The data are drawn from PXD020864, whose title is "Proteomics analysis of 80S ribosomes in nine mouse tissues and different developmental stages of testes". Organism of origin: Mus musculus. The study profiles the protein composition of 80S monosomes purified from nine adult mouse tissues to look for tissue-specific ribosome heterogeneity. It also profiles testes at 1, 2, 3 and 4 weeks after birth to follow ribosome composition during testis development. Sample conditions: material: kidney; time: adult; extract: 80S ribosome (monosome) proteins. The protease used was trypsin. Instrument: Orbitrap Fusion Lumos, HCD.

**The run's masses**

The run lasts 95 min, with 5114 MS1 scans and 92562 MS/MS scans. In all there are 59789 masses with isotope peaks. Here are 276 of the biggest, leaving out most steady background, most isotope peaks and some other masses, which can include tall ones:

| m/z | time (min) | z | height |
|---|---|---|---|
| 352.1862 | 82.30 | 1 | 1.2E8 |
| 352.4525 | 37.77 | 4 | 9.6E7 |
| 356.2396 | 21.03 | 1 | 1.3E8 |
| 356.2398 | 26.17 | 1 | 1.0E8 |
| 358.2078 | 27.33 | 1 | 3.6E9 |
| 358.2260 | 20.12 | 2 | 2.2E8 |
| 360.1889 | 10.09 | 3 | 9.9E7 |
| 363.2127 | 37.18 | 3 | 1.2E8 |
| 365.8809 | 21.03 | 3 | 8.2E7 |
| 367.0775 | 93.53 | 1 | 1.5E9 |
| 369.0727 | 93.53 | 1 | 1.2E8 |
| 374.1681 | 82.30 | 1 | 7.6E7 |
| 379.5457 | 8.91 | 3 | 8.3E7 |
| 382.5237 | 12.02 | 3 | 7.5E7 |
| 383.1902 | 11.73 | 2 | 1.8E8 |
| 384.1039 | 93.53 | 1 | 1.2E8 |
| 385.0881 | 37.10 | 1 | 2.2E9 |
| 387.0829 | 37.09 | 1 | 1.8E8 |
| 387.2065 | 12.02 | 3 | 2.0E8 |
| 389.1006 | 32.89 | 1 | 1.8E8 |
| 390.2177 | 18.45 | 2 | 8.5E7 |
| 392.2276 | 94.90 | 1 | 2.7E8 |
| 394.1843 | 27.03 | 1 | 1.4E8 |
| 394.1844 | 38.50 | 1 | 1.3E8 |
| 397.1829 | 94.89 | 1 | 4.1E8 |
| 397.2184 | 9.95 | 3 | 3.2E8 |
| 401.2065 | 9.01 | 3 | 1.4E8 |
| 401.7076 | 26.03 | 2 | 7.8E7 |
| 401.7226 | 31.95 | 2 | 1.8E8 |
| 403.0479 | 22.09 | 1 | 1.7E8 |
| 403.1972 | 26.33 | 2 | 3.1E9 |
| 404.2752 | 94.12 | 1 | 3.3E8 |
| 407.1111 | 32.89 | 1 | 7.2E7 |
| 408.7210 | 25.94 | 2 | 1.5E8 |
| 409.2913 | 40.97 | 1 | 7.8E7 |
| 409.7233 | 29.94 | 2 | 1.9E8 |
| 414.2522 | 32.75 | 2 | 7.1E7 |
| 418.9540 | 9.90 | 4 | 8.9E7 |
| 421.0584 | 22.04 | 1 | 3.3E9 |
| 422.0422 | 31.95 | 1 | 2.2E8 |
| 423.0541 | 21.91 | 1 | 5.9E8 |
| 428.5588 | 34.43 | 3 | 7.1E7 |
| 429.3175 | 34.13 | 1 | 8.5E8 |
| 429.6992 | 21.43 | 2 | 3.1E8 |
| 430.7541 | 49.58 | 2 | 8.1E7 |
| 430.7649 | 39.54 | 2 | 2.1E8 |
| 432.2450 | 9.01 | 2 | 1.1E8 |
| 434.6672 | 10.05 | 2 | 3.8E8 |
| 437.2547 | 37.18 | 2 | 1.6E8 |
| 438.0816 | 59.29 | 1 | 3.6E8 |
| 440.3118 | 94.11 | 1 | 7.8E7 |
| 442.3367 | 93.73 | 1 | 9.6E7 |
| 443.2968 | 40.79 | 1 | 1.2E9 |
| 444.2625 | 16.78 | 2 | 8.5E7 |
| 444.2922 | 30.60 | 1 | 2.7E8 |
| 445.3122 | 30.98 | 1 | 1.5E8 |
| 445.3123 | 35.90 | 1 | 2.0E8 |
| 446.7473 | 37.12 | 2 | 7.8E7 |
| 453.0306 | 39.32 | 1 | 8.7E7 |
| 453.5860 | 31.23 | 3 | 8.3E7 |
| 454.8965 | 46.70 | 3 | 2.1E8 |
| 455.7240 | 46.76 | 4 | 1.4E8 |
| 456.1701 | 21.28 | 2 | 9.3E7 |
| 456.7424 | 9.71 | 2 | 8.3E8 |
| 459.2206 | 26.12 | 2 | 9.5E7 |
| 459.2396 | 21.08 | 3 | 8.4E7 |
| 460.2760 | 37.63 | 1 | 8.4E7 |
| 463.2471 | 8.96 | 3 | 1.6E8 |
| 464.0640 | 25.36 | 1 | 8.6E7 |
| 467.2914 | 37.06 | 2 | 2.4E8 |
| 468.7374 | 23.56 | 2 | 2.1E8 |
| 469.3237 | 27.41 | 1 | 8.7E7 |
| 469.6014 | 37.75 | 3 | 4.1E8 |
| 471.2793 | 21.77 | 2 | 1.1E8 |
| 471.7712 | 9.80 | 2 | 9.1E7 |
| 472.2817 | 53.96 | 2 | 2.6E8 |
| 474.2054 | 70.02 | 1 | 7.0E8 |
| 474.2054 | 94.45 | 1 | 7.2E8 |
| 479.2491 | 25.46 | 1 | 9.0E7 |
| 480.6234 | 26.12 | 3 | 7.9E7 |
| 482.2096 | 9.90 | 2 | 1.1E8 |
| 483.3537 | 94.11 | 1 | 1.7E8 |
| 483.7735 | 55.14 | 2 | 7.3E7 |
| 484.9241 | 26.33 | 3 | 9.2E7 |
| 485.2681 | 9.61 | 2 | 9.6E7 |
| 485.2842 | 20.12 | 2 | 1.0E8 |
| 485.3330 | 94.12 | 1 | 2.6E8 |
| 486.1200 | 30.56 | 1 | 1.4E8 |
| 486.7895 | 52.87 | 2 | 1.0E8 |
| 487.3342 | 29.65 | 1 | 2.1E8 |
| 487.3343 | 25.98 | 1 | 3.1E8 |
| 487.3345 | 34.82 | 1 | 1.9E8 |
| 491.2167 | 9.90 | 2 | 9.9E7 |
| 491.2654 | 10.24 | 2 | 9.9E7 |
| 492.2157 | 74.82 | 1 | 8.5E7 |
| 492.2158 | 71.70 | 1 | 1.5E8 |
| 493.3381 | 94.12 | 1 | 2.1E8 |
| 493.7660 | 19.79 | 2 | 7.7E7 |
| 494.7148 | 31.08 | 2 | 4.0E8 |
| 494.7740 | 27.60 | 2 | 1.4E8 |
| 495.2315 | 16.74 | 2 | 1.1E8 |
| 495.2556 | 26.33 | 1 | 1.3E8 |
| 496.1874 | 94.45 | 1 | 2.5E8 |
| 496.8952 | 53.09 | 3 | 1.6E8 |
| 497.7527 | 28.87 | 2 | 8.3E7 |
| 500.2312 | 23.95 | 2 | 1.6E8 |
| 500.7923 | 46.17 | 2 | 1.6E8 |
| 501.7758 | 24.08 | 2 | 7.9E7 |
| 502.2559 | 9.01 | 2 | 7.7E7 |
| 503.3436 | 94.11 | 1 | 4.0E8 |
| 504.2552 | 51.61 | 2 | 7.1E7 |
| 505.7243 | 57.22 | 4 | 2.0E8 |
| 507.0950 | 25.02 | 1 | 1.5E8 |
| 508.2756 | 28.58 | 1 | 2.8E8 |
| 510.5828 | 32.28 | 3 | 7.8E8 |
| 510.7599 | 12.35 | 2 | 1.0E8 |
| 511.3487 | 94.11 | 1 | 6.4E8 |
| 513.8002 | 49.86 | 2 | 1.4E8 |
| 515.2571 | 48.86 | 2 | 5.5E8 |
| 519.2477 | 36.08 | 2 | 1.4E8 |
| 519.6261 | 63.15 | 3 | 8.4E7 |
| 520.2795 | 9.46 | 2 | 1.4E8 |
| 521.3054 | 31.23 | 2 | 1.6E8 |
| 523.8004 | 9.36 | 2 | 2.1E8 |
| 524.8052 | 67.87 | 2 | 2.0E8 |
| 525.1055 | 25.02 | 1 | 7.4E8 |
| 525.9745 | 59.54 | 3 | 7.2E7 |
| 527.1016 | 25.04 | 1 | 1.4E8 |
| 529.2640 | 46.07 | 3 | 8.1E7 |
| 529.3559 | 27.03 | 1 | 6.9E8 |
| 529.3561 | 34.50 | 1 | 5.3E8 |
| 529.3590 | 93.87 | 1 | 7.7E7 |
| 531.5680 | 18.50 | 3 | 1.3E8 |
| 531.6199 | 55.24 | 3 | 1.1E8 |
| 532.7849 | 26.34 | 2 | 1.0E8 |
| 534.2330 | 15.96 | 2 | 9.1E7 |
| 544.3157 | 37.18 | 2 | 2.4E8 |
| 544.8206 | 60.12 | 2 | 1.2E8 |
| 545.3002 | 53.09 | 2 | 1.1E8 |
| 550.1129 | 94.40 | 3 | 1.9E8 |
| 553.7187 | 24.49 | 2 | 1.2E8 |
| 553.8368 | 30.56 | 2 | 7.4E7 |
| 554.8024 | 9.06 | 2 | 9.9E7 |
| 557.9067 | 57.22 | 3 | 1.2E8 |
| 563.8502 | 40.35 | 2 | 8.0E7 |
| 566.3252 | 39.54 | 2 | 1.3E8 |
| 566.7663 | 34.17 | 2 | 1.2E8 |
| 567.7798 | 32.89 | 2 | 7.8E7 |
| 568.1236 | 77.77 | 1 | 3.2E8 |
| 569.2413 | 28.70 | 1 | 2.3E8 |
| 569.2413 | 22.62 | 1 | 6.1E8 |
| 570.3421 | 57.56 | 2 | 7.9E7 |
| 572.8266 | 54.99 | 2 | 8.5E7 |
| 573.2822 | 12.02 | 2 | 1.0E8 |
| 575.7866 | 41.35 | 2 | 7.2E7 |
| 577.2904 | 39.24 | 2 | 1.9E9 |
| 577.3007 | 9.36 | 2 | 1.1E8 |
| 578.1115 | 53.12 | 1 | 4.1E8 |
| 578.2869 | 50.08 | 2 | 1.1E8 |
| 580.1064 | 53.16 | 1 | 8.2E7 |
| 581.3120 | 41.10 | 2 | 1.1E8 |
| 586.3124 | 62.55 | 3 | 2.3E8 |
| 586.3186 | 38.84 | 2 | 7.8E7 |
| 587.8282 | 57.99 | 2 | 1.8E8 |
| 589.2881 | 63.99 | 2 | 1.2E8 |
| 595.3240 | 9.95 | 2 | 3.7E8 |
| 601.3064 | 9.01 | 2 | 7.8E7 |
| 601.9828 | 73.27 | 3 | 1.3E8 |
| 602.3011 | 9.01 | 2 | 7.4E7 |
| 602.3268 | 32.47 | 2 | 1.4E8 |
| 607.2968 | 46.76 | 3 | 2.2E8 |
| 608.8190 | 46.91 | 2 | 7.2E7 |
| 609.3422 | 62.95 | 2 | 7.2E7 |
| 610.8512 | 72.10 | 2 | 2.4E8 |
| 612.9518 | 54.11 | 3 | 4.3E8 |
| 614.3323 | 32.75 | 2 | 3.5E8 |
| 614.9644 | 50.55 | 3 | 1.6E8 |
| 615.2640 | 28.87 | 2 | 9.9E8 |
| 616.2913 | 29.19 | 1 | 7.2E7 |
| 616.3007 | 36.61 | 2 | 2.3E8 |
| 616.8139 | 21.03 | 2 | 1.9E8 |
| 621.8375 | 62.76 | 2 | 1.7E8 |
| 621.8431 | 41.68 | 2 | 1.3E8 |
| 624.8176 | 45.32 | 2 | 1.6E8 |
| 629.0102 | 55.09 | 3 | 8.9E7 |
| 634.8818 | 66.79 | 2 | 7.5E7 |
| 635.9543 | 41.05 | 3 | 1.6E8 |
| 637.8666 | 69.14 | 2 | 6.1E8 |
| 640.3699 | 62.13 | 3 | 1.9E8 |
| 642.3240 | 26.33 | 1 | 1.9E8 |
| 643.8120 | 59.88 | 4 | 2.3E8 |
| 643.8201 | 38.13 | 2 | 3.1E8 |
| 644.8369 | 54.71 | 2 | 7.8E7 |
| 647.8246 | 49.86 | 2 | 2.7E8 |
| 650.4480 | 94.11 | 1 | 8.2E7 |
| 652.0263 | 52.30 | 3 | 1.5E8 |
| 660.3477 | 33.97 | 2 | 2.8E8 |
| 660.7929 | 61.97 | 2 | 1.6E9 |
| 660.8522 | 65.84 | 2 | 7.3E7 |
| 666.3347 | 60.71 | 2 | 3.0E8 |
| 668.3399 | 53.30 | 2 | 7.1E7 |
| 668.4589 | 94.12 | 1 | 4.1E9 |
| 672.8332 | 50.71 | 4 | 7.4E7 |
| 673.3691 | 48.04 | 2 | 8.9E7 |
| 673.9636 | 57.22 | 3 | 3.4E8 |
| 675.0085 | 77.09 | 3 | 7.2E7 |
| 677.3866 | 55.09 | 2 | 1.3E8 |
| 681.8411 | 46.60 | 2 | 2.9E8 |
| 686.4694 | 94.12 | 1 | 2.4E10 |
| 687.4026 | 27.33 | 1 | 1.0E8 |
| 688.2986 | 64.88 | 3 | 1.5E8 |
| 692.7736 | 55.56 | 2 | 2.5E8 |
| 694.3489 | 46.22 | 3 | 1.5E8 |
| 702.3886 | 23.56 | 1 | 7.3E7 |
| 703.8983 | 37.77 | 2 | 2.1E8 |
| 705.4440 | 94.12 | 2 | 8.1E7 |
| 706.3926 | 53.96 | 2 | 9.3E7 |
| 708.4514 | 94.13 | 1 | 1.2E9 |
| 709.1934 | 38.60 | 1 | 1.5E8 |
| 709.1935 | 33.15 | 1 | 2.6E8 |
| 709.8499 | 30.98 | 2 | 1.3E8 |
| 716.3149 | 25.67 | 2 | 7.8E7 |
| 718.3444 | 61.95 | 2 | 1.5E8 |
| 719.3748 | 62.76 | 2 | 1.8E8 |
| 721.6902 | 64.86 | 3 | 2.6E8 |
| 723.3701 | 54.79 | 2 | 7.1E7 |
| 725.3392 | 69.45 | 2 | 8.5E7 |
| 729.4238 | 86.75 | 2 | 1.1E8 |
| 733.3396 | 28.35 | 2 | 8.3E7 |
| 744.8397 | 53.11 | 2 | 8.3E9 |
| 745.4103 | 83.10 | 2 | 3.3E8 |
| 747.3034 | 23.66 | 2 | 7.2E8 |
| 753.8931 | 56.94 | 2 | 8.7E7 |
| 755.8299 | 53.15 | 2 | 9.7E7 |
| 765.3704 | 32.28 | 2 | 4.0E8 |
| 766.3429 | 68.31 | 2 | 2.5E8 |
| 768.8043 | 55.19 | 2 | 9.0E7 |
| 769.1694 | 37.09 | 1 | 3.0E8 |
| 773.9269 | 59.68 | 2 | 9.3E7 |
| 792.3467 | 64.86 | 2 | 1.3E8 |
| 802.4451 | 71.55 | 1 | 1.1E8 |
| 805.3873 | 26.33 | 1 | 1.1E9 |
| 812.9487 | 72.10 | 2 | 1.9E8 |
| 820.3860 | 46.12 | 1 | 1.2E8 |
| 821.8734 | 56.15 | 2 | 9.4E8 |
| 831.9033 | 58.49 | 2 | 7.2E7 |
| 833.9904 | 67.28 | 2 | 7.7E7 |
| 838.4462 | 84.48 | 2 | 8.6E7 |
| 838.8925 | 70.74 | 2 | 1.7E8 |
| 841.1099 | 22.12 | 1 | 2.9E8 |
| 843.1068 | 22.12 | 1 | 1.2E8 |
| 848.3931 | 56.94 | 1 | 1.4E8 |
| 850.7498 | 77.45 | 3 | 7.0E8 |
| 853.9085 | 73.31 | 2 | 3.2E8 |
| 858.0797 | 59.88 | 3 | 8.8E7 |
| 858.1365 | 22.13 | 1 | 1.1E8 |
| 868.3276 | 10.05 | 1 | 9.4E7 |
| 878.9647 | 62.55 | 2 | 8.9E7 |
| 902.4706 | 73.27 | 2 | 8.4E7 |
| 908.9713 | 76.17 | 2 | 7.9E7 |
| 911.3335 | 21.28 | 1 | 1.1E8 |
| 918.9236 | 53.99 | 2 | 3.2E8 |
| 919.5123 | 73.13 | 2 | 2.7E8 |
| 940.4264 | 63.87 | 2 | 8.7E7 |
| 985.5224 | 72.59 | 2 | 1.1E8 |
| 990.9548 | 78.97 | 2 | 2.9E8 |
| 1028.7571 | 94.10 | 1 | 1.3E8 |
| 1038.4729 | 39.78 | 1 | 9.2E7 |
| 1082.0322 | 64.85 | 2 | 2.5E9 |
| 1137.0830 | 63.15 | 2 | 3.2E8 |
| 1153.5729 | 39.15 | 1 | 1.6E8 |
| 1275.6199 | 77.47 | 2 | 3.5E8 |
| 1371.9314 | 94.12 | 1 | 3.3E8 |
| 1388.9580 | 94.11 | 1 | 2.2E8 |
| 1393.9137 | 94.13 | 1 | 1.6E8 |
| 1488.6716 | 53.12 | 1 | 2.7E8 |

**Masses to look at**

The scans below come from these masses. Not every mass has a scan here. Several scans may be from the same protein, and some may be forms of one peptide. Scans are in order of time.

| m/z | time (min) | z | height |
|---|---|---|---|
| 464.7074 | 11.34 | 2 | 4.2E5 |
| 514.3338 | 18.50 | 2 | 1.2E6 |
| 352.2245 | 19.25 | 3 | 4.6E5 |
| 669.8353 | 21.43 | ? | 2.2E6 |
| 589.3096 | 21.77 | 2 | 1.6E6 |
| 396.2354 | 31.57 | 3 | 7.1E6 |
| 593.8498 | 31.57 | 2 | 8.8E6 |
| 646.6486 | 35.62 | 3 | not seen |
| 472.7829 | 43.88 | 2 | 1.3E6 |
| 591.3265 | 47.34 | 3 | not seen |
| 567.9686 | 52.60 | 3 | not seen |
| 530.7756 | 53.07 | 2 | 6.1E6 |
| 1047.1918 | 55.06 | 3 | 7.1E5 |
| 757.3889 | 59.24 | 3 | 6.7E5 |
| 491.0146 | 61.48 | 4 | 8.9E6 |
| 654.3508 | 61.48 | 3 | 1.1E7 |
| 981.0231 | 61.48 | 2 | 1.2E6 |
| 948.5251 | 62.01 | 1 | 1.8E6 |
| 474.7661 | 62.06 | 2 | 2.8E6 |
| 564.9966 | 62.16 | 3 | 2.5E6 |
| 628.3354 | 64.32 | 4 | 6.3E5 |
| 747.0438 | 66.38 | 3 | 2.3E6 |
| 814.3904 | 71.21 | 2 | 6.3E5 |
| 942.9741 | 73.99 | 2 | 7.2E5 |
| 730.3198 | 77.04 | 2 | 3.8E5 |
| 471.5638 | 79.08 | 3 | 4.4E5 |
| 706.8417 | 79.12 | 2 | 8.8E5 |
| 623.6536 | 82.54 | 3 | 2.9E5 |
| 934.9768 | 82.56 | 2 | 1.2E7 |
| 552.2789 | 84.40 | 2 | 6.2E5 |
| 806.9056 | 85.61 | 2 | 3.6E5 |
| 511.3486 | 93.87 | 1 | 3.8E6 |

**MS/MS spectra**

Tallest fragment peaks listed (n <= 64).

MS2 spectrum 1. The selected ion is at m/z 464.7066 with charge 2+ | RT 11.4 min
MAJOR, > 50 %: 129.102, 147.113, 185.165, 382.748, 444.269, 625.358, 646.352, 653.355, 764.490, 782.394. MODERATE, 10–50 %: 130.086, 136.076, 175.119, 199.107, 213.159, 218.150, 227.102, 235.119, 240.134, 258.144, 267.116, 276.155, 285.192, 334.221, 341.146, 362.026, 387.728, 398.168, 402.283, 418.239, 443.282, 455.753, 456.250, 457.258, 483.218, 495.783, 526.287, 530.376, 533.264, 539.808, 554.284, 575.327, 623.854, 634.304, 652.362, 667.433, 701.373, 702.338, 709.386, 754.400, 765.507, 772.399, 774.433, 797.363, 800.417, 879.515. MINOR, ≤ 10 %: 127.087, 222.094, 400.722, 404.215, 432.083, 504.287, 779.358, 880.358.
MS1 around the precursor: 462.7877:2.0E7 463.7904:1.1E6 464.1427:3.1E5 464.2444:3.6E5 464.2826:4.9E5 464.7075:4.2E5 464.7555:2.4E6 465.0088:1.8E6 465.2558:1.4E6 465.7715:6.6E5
Suggested sequence: MYTEGEAK
Estimated probability: 0.90
Other possibilities: nothing close
Source protein: Acylphosphatase-2 (Acyp2, P56375)
Assigned peaks: y1-18 at 129.102, y1-17 at 130.086, immonium Y at 136.076, y1 at 147.113, y2 at 218.150, a2 at 267.116, y4 at 404.215, y6 at 634.304, y7-18 at 779.358, y7 at 797.363
Looks chimeric with: VIPENGPAAQDPHKVKR, charge 4, m/z 464.76; its peaks: y1 at 175.119, b2 at 213.159, y3 at 402.283, y4 at 530.376, y5 at 667.433, y6 at 764.490, y7 at 879.515

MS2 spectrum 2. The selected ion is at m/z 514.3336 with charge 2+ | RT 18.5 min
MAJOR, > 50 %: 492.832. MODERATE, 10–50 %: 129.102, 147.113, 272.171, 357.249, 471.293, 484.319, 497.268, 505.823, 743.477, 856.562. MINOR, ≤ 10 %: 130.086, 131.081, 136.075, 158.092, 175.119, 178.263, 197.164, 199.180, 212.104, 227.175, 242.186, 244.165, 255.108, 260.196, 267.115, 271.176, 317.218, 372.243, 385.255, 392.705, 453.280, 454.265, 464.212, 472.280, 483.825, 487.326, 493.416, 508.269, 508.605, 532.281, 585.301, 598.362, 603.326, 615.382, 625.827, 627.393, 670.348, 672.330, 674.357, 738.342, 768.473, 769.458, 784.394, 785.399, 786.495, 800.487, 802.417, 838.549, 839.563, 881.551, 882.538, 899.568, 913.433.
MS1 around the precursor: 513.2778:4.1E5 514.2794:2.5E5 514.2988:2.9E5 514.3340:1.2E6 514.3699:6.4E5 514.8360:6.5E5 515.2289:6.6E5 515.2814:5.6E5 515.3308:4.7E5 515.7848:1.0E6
Suggested sequence: K(+43.01)IKQGLGLK
Estimated probability: 0.70
Other possibilities: (+43.01)-KIKQGLGLK (prob. 0.15)
Positional isomers that this scan does not fully resolve.
Source protein: Argininosuccinate synthase (Ass1, P16460)
Assigned peaks, assuming the first: y1-18 at 129.102, y1-17 at 130.086, y1 at 147.113, y2-18 at 242.186, y5^2 at 244.165, y2 at 260.196, b4^2 at 271.176, y3 at 317.218, y7^2 at 372.243, y5 at 487.326, precursor-17^2 at 505.823, b5 at 598.362, y6 at 615.382, y7 at 743.477, b7 at 768.473, y8 at 856.562, b8 at 881.551

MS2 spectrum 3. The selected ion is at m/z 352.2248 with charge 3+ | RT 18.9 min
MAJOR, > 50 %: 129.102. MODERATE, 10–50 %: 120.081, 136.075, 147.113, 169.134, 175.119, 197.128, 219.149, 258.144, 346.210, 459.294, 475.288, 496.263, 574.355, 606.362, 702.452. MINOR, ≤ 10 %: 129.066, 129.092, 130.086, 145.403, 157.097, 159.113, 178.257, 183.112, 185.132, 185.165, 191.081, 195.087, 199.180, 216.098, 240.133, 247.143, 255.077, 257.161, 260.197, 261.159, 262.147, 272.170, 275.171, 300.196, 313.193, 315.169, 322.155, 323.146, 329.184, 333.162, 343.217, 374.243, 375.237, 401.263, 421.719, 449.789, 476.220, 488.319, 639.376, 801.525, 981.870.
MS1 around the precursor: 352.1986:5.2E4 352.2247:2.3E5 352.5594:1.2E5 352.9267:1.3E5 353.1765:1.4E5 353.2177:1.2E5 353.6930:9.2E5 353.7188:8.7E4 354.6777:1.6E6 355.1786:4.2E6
Suggested sequence: GVPVKVTNIK
Estimated probability: 0.99
Other possibilities: nothing close
Source protein: Argininosuccinate synthase (Ass1, P16460)
Assigned peaks: a2 at 129.102, y1-17 at 130.086, y1 at 147.113, b2 at 157.097, y2 at 260.197, y8^3 at 300.196, int(VTN) at 315.169, int(TNI) at 329.184, y6-17^2 at 343.217, y3 at 374.243, y7^2 at 401.263, y8^2 at 449.789, y4 at 475.288, y5 at 574.355, y6 at 702.452, y7 at 801.525

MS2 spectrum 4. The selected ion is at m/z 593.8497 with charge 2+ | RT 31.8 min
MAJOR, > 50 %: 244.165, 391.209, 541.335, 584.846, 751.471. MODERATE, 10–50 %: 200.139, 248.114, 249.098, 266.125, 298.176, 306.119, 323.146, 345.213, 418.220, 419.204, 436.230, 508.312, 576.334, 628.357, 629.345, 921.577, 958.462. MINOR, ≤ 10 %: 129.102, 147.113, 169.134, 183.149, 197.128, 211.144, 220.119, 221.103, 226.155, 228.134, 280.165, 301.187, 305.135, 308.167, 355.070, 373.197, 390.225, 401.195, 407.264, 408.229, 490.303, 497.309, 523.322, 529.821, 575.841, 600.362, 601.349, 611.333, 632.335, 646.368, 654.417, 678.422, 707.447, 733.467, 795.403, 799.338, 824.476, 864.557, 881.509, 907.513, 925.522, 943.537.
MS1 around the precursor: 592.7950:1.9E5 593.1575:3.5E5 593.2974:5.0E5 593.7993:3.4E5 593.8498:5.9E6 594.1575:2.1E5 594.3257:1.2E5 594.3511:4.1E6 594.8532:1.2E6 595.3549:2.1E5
Suggested sequence: QHGIPIPVTPK
Estimated probability: 0.99
Other possibilities: nothing close
Source protein: Argininosuccinate synthase (Ass1, P16460)
Assigned peaks: y1-18 at 129.102, y1 at 147.113, int(PV-28) at 169.134, int(IP-28) at 183.149, int(PV) at 197.128, int(IP) at 211.144, y2-18 at 226.155, y2 at 244.165, b2-18 at 248.114, b2-17 at 249.098, b2 at 266.125, int(PVT-18) at 280.165, int(PVT) at 298.176, b3-18 at 305.135, b3-17 at 306.119, b3 at 323.146, y3 at 345.213, int(PIPV) at 407.264, b4-18 at 418.220, b4-17 at 419.204, b4 at 436.230, int(PIPVT) at 508.312, y5-18 at 523.322, y10^2 at 529.821, y5 at 541.335, precursor-18^2 at 584.846, b6-18 at 628.357, b6-17 at 629.345, b6 at 646.368, y6 at 654.417, y7-18 at 733.467, y7 at 751.471, b8-18 at 824.476, y8 at 864.557, y9 at 921.577, b9-18 at 925.522, b9 at 943.537

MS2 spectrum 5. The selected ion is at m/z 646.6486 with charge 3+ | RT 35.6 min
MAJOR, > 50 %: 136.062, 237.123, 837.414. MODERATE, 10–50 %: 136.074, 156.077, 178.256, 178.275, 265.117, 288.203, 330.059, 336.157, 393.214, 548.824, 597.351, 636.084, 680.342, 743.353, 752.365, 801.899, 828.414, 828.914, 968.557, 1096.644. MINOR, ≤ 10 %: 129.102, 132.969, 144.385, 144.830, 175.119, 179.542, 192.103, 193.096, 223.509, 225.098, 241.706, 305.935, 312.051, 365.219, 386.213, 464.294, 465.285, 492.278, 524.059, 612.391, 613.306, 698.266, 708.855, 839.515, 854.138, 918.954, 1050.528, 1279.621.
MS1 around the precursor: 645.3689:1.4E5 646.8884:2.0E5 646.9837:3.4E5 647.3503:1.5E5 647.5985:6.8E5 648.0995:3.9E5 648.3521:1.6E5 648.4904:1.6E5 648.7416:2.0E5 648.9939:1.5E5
Suggested sequence: TYAVSHTQEDLNREFK
Estimated probability: 0.90
Other possibilities: nothing close
Source protein: UDP-glucuronosyltransferase 1A7 (Ugt1a7, Q6ZQM8)
Assigned peaks: y1-18 at 129.102, immonium Y at 136.074, int(SH) at 225.098, a2 at 237.123, b2 at 265.117, b3 at 336.157, y11^2 at 708.855, y12-18^2 at 743.353, y12^2 at 752.365, y13^2 at 801.899, y14-18^2 at 828.414, y14-17^2 at 828.914, y14^2 at 837.414, y15^2 at 918.954, y8 at 1050.528, y10 at 1279.621
Looks chimeric with: VPKENILLGPGR, charge 2, m/z 646.89; its peaks: y1 at 175.119, y4 at 386.213, y8 at 839.515, y9 at 968.557, y10 at 1096.644

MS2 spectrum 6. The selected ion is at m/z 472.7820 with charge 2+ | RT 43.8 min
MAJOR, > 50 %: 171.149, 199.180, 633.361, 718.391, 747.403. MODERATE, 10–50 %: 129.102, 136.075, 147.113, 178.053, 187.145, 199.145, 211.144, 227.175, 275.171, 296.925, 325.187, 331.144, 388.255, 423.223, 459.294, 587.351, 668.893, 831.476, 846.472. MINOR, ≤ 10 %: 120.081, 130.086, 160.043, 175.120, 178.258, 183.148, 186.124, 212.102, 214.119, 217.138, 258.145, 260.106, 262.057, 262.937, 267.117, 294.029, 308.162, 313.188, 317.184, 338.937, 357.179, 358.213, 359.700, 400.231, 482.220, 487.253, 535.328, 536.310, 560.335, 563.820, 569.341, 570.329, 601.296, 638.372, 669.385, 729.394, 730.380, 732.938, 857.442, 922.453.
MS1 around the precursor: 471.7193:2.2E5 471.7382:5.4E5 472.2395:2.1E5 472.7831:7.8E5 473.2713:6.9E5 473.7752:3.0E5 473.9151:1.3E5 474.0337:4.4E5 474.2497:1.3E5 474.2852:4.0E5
Suggested sequence: LIMQALGAK
Estimated probability: 0.99
Other possibilities: nothing close
Source protein: Renin-1 (Ren1, P06281) (or a close relative)
Assigned peaks: y1-18 at 129.102, y1-17 at 130.086, y1 at 147.113, a2 at 199.180, b2 at 227.175, y3-17 at 258.145, y3 at 275.171, int(MQA) at 331.144, b3 at 358.213, y7^2 at 359.700, y4 at 388.255, y5 at 459.294, y6-17 at 570.329, y6 at 587.351, y7 at 718.391, y8 at 831.476
Looks chimeric with: VVNPLFEK, charge 2, m/z 473.28; its peaks: b2 at 199.145, b3 at 313.188, y3 at 423.223, y4 at 536.310, y5 at 633.361, y6 at 747.403, y7 at 846.472

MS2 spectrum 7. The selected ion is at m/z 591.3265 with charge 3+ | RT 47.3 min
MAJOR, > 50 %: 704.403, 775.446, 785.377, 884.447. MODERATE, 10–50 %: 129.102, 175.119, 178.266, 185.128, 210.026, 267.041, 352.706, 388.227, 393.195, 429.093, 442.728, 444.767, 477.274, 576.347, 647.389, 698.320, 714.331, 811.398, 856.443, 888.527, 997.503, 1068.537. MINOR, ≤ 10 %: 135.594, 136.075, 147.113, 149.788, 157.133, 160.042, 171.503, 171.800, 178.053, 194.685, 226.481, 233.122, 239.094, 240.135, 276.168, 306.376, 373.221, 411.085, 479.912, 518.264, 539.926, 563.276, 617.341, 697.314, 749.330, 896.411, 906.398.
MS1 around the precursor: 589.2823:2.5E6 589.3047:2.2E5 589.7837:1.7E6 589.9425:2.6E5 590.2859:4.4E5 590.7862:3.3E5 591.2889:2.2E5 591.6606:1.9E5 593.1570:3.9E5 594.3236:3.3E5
Suggested sequence: LREDAEAVLAGAVSSKR
Estimated probability: 0.99
Other possibilities: nothing close
Source protein: Mitochondrial coenzyme A transporter SLC25A42 (Slc25a42, Q8R0Y8)
Assigned peaks: int(LA-28) at 157.133, y1 at 175.119, int(LA) at 185.128, y7^2 at 352.706, y3-17 at 373.221, y8^2 at 388.227, b7^2 at 393.195, b8^2 at 442.728, y9^2 at 444.767, y4 at 477.274, y5 at 576.347, y6 at 647.389, b6-17 at 697.314, y7 at 704.403, b6 at 714.331, y8 at 775.446, b7 at 785.377, b8 at 884.447, y9 at 888.527

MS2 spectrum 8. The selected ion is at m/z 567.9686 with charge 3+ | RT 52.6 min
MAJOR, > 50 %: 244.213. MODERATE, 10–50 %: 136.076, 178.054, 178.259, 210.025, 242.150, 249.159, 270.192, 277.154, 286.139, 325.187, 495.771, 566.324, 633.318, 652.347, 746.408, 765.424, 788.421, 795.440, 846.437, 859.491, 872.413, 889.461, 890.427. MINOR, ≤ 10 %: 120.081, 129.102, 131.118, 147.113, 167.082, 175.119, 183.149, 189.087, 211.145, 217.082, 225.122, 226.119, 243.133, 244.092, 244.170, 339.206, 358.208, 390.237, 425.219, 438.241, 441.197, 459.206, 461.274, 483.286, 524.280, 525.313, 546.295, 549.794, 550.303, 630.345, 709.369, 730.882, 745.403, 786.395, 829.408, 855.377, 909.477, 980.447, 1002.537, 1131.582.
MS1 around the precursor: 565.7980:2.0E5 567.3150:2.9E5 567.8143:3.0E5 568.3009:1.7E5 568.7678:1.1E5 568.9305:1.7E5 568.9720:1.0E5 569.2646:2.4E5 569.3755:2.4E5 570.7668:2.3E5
Suggested sequence: IQDTIEITGTFK(+43.01)HR
Estimated probability: 0.90
Other possibilities: nothing close
Source protein: Long-chain fatty acid transport protein 2 (Slc27a2, O35488)
Assigned peaks: immonium F at 120.081, y1 at 175.119, b2-17 at 225.122, b2 at 242.150, b4-17 at 441.197, y3 at 483.286, y4 at 630.345, y12^2 at 730.882, y13-17^2 at 786.395, y6 at 788.421, b7-18 at 795.440, y7 at 889.461, y8 at 1002.537, y9 at 1131.582

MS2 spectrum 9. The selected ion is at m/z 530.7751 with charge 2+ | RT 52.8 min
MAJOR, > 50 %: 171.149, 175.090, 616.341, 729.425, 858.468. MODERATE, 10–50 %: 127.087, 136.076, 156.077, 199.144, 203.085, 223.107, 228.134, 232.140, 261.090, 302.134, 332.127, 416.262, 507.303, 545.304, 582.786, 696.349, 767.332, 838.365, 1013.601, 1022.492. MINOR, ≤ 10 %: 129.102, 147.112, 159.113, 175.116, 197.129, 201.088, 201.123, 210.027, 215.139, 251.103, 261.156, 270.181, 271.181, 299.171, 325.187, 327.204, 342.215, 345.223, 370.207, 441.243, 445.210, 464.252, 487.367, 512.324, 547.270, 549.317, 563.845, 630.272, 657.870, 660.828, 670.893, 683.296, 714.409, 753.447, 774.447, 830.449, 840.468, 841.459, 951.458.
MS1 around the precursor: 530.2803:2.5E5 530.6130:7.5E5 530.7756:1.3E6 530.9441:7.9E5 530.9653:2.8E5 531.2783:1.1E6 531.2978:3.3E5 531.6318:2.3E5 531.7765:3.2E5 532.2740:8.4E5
Suggested sequence: AMEIAEALGR
Estimated probability: 0.99
Other possibilities: nothing close
Source protein: UDP-glucuronosyltransferase 1A7 (Ugt1a7, Q6ZQM8) (or a close relative)
Assigned peaks: a2 at 175.090, y1 at 175.116, int(AE) at 201.088, b2 at 203.085, y2 at 232.140, int(ME) at 261.090, b3 at 332.127, y3 at 345.223, y4 at 416.262, b4 at 445.210, y5 at 545.304, y6 at 616.341, y7 at 729.425, y8 at 858.468

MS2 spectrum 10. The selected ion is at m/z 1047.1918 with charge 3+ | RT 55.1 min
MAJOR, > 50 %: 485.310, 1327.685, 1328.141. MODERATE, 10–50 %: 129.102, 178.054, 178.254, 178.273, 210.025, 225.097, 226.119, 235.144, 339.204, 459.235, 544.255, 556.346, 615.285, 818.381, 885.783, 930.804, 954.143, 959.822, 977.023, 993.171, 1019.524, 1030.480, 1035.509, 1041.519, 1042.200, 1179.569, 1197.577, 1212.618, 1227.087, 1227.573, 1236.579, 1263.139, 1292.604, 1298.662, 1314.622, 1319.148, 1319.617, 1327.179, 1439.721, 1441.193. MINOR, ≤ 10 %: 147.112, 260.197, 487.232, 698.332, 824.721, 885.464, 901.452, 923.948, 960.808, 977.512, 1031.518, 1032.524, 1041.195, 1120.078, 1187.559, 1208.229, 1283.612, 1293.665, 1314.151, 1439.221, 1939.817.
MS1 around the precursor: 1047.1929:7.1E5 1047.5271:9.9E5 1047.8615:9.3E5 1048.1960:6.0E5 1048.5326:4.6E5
Suggested sequence: YVSHGATGKGNDQVRFELTC(+57.02)YSLAPQIK
Estimated probability: 0.90
Other possibilities: nothing close
Source protein: Argininosuccinate synthase (Ass1, P16460)
Assigned peaks: y1-18 at 129.102, y1 at 147.112, int(SH) at 225.097, int(PQ) at 226.119, a2 at 235.144, y2 at 260.197, int(PQI) at 339.204, a4 at 459.235, y4 at 485.310, b4 at 487.232, b5 at 544.255, y5 at 556.346, b6 at 615.285, b7-18 at 698.332, b9 at 901.452, b17^2 at 923.948, y25^3 at 930.804, y26^3 at 959.822, y16^2 at 977.023, precursor-18^3 at 1041.195, precursor-17^3 at 1041.519, y19^2 at 1120.078, b12 at 1187.559, y21^2 at 1212.618, b22-18^2 at 1227.087, b22-17^2 at 1227.573, y22^2 at 1263.139, b23-18^2 at 1283.612, b23^2 at 1292.604, y11 at 1293.665, y23^2 at 1298.662, b24-18^2 at 1319.148, b24-17^2 at 1319.617, y24^2 at 1327.179, y24^2 isotope at 1327.685, b24^2 at 1328.141, y26^2 at 1439.221, y26^2 isotope at 1439.721

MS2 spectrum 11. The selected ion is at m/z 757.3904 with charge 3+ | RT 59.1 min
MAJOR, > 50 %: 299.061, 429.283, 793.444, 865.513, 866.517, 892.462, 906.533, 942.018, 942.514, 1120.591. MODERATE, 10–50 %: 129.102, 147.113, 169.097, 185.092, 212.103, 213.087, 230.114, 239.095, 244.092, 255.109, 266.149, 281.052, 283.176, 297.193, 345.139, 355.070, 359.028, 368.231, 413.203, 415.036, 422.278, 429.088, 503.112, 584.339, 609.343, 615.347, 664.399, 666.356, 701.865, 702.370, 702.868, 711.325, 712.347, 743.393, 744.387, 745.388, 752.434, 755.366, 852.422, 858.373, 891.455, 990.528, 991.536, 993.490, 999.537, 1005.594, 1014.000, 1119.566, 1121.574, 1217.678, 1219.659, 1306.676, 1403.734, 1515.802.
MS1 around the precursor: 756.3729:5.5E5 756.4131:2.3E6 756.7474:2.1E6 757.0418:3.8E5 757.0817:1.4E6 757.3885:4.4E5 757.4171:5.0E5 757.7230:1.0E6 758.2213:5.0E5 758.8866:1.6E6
Suggested sequence: TQDPAK(+43.01)APNSPDVLEIEFKK
Estimated probability: 0.20
Other possibilities: (+43.01)-TQDPAKAPNSPDVLEIEFKK (prob. 0.15)
Positional isomers that this scan does not fully resolve.
Source protein: Argininosuccinate synthase (Ass1, P16460), if the peptide is right
Assigned peaks, assuming the first: y1-18 at 129.102, y1 at 147.113, b2-18 at 212.103, b2-17 at 213.087, b2 at 230.114, b3 at 345.139, y3 at 422.278, y10^2 at 609.343, y5 at 664.399, b7 at 755.366, y6 at 793.444, b8 at 852.422, y7 at 906.533, y8 at 1005.594, y10 at 1217.678, y13 at 1515.802

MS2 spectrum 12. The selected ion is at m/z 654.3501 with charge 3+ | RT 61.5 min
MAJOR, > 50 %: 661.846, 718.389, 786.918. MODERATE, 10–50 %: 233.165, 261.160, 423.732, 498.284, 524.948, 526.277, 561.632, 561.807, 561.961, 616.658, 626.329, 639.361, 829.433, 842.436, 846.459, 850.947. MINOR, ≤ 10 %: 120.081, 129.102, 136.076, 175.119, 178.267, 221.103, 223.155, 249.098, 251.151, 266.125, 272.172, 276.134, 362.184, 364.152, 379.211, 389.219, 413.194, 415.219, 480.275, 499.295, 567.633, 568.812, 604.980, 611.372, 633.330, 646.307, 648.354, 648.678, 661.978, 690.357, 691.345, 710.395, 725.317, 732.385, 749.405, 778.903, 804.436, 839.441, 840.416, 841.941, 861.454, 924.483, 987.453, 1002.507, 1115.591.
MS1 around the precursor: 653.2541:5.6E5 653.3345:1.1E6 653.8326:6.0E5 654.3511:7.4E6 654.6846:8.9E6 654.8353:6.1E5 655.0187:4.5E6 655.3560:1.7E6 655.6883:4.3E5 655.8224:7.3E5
Suggested sequence: LFQHIAEYLPSYARPR
Estimated probability: 0.99
Other possibilities: nothing close
Source protein: Long-chain fatty acid transport protein 2 (Slc27a2, O35488)
Assigned peaks: immonium F at 120.081, immonium Y at 136.076, y1 at 175.119, int(HI-28) at 223.155, a2 at 233.165, int(HI) at 251.151, b2 at 261.160, int(QH) at 266.125, y2 at 272.172, int(FQ) at 276.134, int(AEY) at 364.152, int(QHI) at 379.211, b3 at 389.219, int(FQH) at 413.194, y7-17^2 at 415.219, y7^2 at 423.732, y8^2 at 480.275, a4 at 498.284, y13^3 at 524.948, b4 at 526.277, y9^2 at 561.807, y14^3 at 567.633, y15^3 at 616.658, y10^2 at 626.329, b5 at 639.361, precursor-18^3 at 648.354, precursor-17^3 at 648.678, y11^2 at 661.846, b6 at 710.395, y12^2 at 718.389, y6-17 at 732.385, y6 at 749.405, y13^2 at 786.918, y7-17 at 829.433, b7 at 839.441, y14-18^2 at 841.941, y14-17^2 at 842.436, y7 at 846.459, y14^2 at 850.947, y15^2 at 924.483, b8 at 1002.507, b9 at 1115.591

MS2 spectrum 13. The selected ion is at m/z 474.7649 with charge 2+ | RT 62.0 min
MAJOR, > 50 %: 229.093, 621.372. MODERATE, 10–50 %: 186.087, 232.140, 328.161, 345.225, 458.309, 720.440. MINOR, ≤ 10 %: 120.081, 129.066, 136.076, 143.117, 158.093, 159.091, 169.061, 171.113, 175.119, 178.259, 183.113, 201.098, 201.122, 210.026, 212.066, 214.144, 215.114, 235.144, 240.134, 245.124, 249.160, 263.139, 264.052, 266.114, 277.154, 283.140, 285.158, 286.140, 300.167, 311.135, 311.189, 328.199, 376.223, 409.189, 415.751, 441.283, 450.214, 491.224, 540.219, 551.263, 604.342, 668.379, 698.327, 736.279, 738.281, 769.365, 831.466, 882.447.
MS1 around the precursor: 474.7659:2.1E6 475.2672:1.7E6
Suggested sequence: (+43.01)-GQVYILGR
Estimated probability: 0.90
Other possibilities: nothing close
Source protein: Argininosuccinate synthase (Ass1, P16460)
Assigned peaks: immonium Y at 136.076, int(LG-28) at 143.117, y1-17 at 158.093, int(LG) at 171.113, y1 at 175.119, a2 at 201.098, b2-17 at 212.066, y2-17 at 215.114, b2 at 229.093, y2 at 232.140, int(VY-28) at 235.144, int(YI-28) at 249.160, int(VY) at 263.139, int(YI) at 277.154, a3 at 300.167, b3-17 at 311.135, y5^2 at 311.189, b3 at 328.161, y3-17 at 328.199, y3 at 345.225, int(VYI) at 376.223, y4-17 at 441.283, y4 at 458.309, b4 at 491.224, y5-17 at 604.342, y5 at 621.372, y6 at 720.440, y7-17 at 831.466

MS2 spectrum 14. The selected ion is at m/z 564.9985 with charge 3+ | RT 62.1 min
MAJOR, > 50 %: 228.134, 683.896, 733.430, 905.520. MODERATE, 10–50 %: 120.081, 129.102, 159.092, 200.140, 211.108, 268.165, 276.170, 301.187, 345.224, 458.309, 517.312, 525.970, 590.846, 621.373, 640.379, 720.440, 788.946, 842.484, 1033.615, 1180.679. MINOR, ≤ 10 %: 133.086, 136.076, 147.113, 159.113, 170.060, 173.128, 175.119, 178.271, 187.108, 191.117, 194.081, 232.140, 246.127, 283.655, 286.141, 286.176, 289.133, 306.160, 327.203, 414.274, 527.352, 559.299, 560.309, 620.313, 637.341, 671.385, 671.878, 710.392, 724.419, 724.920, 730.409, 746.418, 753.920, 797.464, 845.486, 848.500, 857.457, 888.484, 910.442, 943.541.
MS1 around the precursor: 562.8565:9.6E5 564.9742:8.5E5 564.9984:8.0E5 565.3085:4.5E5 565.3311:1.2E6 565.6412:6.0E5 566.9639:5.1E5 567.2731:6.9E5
Relative to scan 13, this peptide measures about 744.46 Da heavier. The peaks in common include scan 13's y1, y2, y3, y4, y5 and y6.
Suggested sequence: VQVSVFKGQVYILGR
Estimated probability: 0.99
Other possibilities: nothing close
Source protein: Argininosuccinate synthase (Ass1, P16460)
Assigned peaks: immonium F at 120.081, immonium Y at 136.076, int(VS-28) at 159.113, y1 at 175.119, int(VS) at 187.108, a2 at 200.140, b2-17 at 211.108, b2 at 228.134, y2 at 232.140, int(VSV-18) at 268.165, int(FK) at 276.170, int(VSV) at 286.176, b3 at 327.203, y3 at 345.224, y4 at 458.309, y9^2 at 517.312, y10^2 at 590.846, y5 at 621.373, y11^2 at 640.379, y12^2 at 683.896, y6 at 720.440, y13-18^2 at 724.419, y13-17^2 at 724.920, y13^2 at 733.430, y14-17^2 at 788.946, y14^2 at 797.464, b8 at 845.486, y7 at 848.500, y8 at 905.520, y9 at 1033.615, y10 at 1180.679

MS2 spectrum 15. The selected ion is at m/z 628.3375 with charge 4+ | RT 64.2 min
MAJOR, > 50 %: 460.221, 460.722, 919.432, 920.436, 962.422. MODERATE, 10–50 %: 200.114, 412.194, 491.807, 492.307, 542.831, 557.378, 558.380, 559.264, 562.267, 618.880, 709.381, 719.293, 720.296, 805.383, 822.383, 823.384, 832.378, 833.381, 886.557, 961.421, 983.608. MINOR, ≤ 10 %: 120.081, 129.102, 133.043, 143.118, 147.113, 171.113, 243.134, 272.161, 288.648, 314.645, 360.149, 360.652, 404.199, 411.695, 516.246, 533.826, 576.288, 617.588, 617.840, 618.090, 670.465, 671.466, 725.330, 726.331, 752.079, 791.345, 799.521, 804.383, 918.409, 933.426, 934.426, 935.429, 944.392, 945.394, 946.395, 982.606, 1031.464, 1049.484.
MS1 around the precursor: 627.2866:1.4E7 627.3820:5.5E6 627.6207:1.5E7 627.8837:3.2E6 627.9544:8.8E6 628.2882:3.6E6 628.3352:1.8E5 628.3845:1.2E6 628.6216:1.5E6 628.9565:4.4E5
Suggested sequence: unidentified

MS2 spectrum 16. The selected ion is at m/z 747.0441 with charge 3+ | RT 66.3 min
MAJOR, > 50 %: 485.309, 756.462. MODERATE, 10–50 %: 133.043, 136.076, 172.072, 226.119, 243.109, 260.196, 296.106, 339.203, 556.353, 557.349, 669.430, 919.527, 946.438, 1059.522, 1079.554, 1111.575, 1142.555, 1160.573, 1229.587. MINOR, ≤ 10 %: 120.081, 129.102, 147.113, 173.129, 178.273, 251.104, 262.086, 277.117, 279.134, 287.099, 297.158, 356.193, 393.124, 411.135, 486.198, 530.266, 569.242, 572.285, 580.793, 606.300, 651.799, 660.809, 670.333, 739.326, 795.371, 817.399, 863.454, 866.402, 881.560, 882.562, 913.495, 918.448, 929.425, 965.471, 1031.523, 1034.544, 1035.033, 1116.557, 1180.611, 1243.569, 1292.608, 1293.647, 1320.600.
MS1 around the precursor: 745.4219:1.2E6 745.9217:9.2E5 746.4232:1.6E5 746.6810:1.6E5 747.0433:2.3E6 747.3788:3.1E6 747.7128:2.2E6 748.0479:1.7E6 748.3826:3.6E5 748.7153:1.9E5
Compared with scan 10, the neutral mass is about 900.44 Da lighter. Recurring here: scan 10's y1, y2 and y4.
Suggested sequence: GNDQVRFELTC(+57.02)YSLAPQIK
Estimated probability: 0.99
Other possibilities: nothing close
Source protein: Argininosuccinate synthase (Ass1, P16460)
Assigned peaks: immonium F at 120.081, y1-18 at 129.102, immonium C(cam) at 133.043, immonium Y at 136.076, y1 at 147.113, b2 at 172.072, int(PQ) at 226.119, int(YS) at 251.104, y2 at 260.196, int(TC(+57.02)) at 262.086, int(FE) at 277.117, b3 at 287.099, int(APQ) at 297.158, int(PQI) at 339.203, int(C(+57.02)YS-18) at 393.124, int(C(+57.02)YS) at 411.135, y4 at 485.309, b9^2 at 530.266, b10^2 at 580.793, b11-18^2 at 651.799, b11^2 at 660.809, y6 at 669.430, b6 at 670.333, y7 at 756.462, b7 at 817.399, y14^2 at 863.454, a8 at 918.448, y8 at 919.527, b8 at 946.438, a9 at 1031.523, b9 at 1059.522, y9 at 1079.554, b10-18 at 1142.555, b10 at 1160.573, y10 at 1180.611, a11 at 1292.608, b11 at 1320.600

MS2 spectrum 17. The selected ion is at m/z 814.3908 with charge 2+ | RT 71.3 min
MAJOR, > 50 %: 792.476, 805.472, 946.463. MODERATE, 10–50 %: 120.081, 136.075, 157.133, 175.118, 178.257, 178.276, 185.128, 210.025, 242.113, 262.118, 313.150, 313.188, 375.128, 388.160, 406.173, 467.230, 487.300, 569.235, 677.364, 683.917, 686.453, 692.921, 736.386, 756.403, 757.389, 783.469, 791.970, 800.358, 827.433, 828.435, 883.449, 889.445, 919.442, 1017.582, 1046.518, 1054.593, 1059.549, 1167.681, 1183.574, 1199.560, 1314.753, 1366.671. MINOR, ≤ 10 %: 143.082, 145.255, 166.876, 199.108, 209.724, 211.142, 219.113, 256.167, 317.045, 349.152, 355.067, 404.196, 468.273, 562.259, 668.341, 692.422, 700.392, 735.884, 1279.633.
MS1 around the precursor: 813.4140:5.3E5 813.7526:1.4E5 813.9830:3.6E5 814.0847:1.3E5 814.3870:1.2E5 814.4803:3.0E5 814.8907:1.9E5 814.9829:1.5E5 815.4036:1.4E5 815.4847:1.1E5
Suggested sequence: (+43.01)-AFSGYLGPDESKWK
Estimated probability: 0.85
Other possibilities: nothing close
Source protein: S-formylglutathione hydrolase (Esd, Q9R0P3)
Assigned peaks: immonium F at 120.081, immonium Y at 136.075, b2 at 262.118, b3 at 349.152, b4-18 at 388.160, b4 at 406.173, b5 at 569.235, y5 at 677.364, y7 at 889.445, y8 at 946.463, y9 at 1059.549, y11 at 1279.633, y12 at 1366.671

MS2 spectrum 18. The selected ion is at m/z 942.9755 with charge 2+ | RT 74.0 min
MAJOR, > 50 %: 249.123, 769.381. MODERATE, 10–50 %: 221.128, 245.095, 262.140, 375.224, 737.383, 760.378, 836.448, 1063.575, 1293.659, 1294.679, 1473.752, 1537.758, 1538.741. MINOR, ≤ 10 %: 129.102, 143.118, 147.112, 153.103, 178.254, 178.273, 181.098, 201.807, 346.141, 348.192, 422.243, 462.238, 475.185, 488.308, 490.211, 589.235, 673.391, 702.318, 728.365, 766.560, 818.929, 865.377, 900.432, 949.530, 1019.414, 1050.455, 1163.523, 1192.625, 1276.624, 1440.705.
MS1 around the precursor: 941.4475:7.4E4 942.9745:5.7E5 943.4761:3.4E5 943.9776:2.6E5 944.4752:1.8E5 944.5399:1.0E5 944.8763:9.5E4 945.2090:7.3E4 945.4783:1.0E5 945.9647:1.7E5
Suggested sequence: TFVPM(+15.99)TENIYNAIIDK
Estimated probability: 0.99
Other possibilities: nothing close
Source protein: Long-chain fatty acid transport protein 2 (Slc27a2, O35488)
Assigned peaks: y1-18 at 129.102, y1 at 147.112, a2 at 221.128, int(PM(+15.99)) at 245.095, b2 at 249.123, y2 at 262.140, int(PM(+15.99)T) at 346.141, b3 at 348.192, y3 at 375.224, int(PM(+15.99)TE) at 475.185, y4 at 488.308, y6 at 673.391, y13-64^2 at 737.383, y13-18^2 at 760.378, y13^2 at 769.381, y7 at 836.448, y8 at 949.530, y9 at 1063.575, y10 at 1192.625, y11 at 1293.659, y12 at 1440.705, y13-64 at 1473.752, y13 at 1537.758

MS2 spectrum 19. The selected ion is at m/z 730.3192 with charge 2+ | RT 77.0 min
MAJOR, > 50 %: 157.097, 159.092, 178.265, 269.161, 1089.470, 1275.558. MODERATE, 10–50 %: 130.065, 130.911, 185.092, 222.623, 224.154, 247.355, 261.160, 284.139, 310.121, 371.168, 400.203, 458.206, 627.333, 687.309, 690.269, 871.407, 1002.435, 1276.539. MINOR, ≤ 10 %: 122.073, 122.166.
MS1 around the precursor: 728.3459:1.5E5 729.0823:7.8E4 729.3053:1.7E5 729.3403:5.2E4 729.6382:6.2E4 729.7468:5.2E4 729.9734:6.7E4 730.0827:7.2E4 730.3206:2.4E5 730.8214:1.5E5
Suggested sequence: SPWSMDENLMHI
Estimated probability: 0.99
Other possibilities: nothing close
Source protein: Argininosuccinate synthase (Ass1, P16460)
Assigned peaks: a2 at 157.097, immonium W at 159.092, b2 at 185.092, y2 at 269.161, int(PW) at 284.139, b3 at 371.168, y3 at 400.203, b4 at 458.206, y5 at 627.333, y7 at 871.407, y8 at 1002.435, y9 at 1089.470, y10 at 1275.558

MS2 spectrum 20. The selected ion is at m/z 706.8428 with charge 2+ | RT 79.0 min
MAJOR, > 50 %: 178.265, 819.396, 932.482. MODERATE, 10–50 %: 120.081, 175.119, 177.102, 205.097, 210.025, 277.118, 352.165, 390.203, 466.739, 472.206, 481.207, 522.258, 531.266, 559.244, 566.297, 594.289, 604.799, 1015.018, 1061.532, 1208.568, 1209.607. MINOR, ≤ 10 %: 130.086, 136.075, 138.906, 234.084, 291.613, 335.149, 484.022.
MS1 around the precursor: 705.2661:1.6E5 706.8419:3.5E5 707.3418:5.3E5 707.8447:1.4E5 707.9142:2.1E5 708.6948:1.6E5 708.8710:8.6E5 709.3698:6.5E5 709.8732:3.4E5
Suggested sequence: GFFELLFSHC(+57.02)R
Estimated probability: 0.99
Other possibilities: nothing close
Source protein: UDP-glucuronosyltransferase 1A7 (Ugt1a7, Q6ZQM8)
Assigned peaks: immonium F at 120.081, y1 at 175.119, a2 at 177.102, b2 at 205.097, int(FE) at 277.118, y2 at 335.149, b3 at 352.165, int(FEL) at 390.203, y7^2 at 466.739, y3 at 472.206, b4 at 481.207, y8-18^2 at 522.258, y8^2 at 531.266, y4 at 559.244, a5 at 566.297, b5 at 594.289, y9^2 at 604.799, y6 at 819.396, y7 at 932.482, y8 at 1061.532, y9 at 1208.568

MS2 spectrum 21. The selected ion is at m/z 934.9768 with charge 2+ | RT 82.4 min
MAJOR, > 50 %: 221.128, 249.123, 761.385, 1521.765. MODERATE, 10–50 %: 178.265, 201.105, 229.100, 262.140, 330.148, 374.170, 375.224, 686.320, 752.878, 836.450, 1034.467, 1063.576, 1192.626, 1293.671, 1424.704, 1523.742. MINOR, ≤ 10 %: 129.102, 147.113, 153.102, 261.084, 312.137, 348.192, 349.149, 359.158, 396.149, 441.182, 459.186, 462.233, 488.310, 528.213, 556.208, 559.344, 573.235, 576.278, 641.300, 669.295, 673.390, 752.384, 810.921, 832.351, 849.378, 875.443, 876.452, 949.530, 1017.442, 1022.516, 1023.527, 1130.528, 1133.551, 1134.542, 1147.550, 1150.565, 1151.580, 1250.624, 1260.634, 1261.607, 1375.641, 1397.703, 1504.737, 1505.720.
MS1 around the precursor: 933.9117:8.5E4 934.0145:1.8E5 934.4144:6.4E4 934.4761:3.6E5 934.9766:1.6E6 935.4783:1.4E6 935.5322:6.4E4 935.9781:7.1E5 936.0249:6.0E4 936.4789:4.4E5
Relative to scan 18, the neutral mass is about 16.00 Da lighter. Recurring here: that scan's y3, y4, y6, y7, y8, y9, y10 and y11. Moved by the same mass, divided by the ion's charge: that scan's y12 to 1424.704, y13 to 1521.765, y13^2 to 761.385.
Suggested sequence: TFVPMTENIYNAIIDK
Estimated probability: 0.99
Other possibilities: nothing close
Source protein: Long-chain fatty acid transport protein 2 (Slc27a2, O35488)
Assigned peaks: y1-18 at 129.102, y1 at 147.113, int(PM-28) at 201.105, a2 at 221.128, int(PM) at 229.100, b2 at 249.123, y2 at 262.140, int(PMT-18) at 312.137, int(PMT) at 330.148, b3 at 348.192, int(YNA) at 349.149, y3 at 375.224, int(IYNA) at 462.233, y4 at 488.310, y5 at 559.344, int(PMTEN) at 573.235, b5 at 576.278, y6 at 673.390, int(PMTENI) at 686.320, y13-18^2 at 752.384, y13-17^2 at 752.878, y13^2 at 761.385, y14^2 at 810.921, y7 at 836.450, y15-18^2 at 875.443, y8 at 949.530, y9 at 1063.576, y10 at 1192.626, y11 at 1293.671, y12 at 1424.704, y13-17 at 1504.737, y13 at 1521.765

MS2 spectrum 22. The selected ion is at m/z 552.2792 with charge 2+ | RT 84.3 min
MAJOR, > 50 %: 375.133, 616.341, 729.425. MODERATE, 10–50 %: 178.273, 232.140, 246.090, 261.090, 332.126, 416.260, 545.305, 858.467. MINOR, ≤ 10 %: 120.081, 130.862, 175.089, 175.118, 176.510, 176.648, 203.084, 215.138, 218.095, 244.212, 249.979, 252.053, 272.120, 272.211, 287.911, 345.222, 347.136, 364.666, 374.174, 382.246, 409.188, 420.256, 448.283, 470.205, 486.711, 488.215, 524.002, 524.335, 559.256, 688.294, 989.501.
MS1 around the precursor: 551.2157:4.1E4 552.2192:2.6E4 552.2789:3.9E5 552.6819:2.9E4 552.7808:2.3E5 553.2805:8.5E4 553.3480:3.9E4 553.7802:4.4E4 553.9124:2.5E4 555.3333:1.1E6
Against scan 9, this peptide measures about 43.01 Da heavier. Shared peaks include scan 9's y1, y2, y3, y4, y5, y6, y7 and y8. Moved by the same mass: scan 9's b2 to 246.090, b3 to 375.133, b4 to 488.215.
Suggested sequence: (+43.01)-AMEIAEALGR
Estimated probability: 0.90
Other possibilities: nothing close
Source protein: UDP-glucuronosyltransferase 1A7 (Ugt1a7, Q6ZQM8) (or a close relative)
Assigned peaks: y1 at 175.118, a2 at 218.095, y2 at 232.140, b2 at 246.090, int(ME) at 261.090, y3 at 345.222, a3 at 347.136, int(MEI) at 374.174, b3 at 375.133, y4 at 416.260, b4-18 at 470.205, b4 at 488.215, y5 at 545.305, b5 at 559.256, y6 at 616.341, b6 at 688.294, y7 at 729.425, y8 at 858.467, y9 at 989.501

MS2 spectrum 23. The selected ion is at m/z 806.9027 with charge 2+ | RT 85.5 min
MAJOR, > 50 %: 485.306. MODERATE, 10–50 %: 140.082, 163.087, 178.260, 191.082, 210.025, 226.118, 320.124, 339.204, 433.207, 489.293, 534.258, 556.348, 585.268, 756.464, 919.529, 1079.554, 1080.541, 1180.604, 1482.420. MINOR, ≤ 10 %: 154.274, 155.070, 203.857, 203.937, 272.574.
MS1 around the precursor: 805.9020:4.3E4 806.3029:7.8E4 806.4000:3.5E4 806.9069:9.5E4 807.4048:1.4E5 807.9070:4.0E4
Compared with scan 16, the neutral mass is about 626.32 Da lighter. The peaks in common include that scan's y4, y7, y8, y9 and y10. Moved by the same mass: that scan's b7 to 191.082 (b1 here), b8 to 320.124 (b2 here), b9 to 433.207 (b3 here), b10 to 534.258 (b4 here).
Suggested sequence: (+43.01)-FELTC(+57.02)YSLAPQIK
Estimated probability: 0.90
Other possibilities: nothing close
Source protein: Argininosuccinate synthase (Ass1, P16460)
Assigned peaks: a1 at 163.087, b1 at 191.082, int(PQ) at 226.118, b2 at 320.124, int(PQI) at 339.204, b3 at 433.207, y4 at 485.306, b4 at 534.258, y5 at 556.348, y7 at 756.464, y8 at 919.529, y9 at 1079.554, y10 at 1180.604

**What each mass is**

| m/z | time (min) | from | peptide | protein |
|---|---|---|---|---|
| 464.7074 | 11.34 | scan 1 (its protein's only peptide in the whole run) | MYTEGEAK | Acyp2 (rests on one peptide) |
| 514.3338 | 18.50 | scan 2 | K(+43.01)IKQGLGLK (site uncertain) | Ass1 |
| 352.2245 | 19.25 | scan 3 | GVPVKVTNIK | Ass1 |
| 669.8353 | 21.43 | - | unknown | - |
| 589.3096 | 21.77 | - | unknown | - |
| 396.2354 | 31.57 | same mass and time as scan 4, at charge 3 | QHGIPIPVTPK | Ass1 |
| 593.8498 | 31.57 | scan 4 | QHGIPIPVTPK | Ass1 |
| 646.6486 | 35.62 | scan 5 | TYAVSHTQEDLNREFK | Ugt1a7 |
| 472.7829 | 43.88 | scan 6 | LIMQALGAK | Ren1 (or a close relative) |
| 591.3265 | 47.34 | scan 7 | LREDAEAVLAGAVSSKR | Slc25a42 |
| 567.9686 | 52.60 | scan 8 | IQDTIEITGTFK(+43.01)HR | Slc27a2 |
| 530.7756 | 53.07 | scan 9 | AMEIAEALGR | Ugt1a7 (or a close relative) |
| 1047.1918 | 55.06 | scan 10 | YVSHGATGKGNDQVRFELTC(+57.02)YSLAPQIK | Ass1 |
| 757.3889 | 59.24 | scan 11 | TQDPAK(+43.01)APNSPDVLEIEFKK (only a guess) | Ass1, if the peptide is right |
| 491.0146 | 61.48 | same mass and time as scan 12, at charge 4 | LFQHIAEYLPSYARPR | Slc27a2 |
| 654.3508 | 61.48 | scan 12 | LFQHIAEYLPSYARPR | Slc27a2 |
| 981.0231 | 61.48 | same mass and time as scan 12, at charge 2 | LFQHIAEYLPSYARPR | Slc27a2 |
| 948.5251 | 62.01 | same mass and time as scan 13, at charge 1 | (+43.01)-GQVYILGR | Ass1 |
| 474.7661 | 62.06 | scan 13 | (+43.01)-GQVYILGR | Ass1 |
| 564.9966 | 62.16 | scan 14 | VQVSVFKGQVYILGR | Ass1 |
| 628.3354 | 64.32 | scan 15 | unknown | - |
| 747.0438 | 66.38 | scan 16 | GNDQVRFELTC(+57.02)YSLAPQIK | Ass1 |
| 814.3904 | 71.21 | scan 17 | (+43.01)-AFSGYLGPDESKWK | Esd |
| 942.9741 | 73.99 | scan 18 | TFVPM(+15.99)TENIYNAIIDK | Slc27a2 |
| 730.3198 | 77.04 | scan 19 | SPWSMDENLMHI | Ass1 |
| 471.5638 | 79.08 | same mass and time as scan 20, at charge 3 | GFFELLFSHC(+57.02)R | Ugt1a7 |
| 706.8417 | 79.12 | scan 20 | GFFELLFSHC(+57.02)R | Ugt1a7 |
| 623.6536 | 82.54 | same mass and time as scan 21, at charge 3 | TFVPMTENIYNAIIDK | Slc27a2 |
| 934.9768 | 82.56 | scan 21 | TFVPMTENIYNAIIDK | Slc27a2 |
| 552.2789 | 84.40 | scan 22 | (+43.01)-AMEIAEALGR | Ugt1a7 (or a close relative) |
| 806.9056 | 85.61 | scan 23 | (+43.01)-FELTC(+57.02)YSLAPQIK | Ass1 |
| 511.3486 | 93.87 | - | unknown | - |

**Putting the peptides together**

- Scans 2, 3, 4, 10, 13, 14, 16, 19 and 23: 9 peptides of Argininosuccinate synthase (Ass1, P16460). These scans cover residues 113-140, 166-188, 230-239, 308-316 and 349-363 of its 412 residues. Scan 11 may belong here too.
- Scans 5, 9, 20 and 22: 3 peptides of UDP-glucuronosyltransferase 1A7 (Ugt1a7, Q6ZQM8). These scans cover residues 76-91, 116-126 and 317-326 of its 531 residues. 1 of the peptides could also come from a close relative.
- Scans 8, 12, 18 and 21: 3 peptides of Long-chain fatty acid transport protein 2 (Slc27a2, O35488). These scans cover residues 542-557, 561-574 and 601-616 of its 620 residues.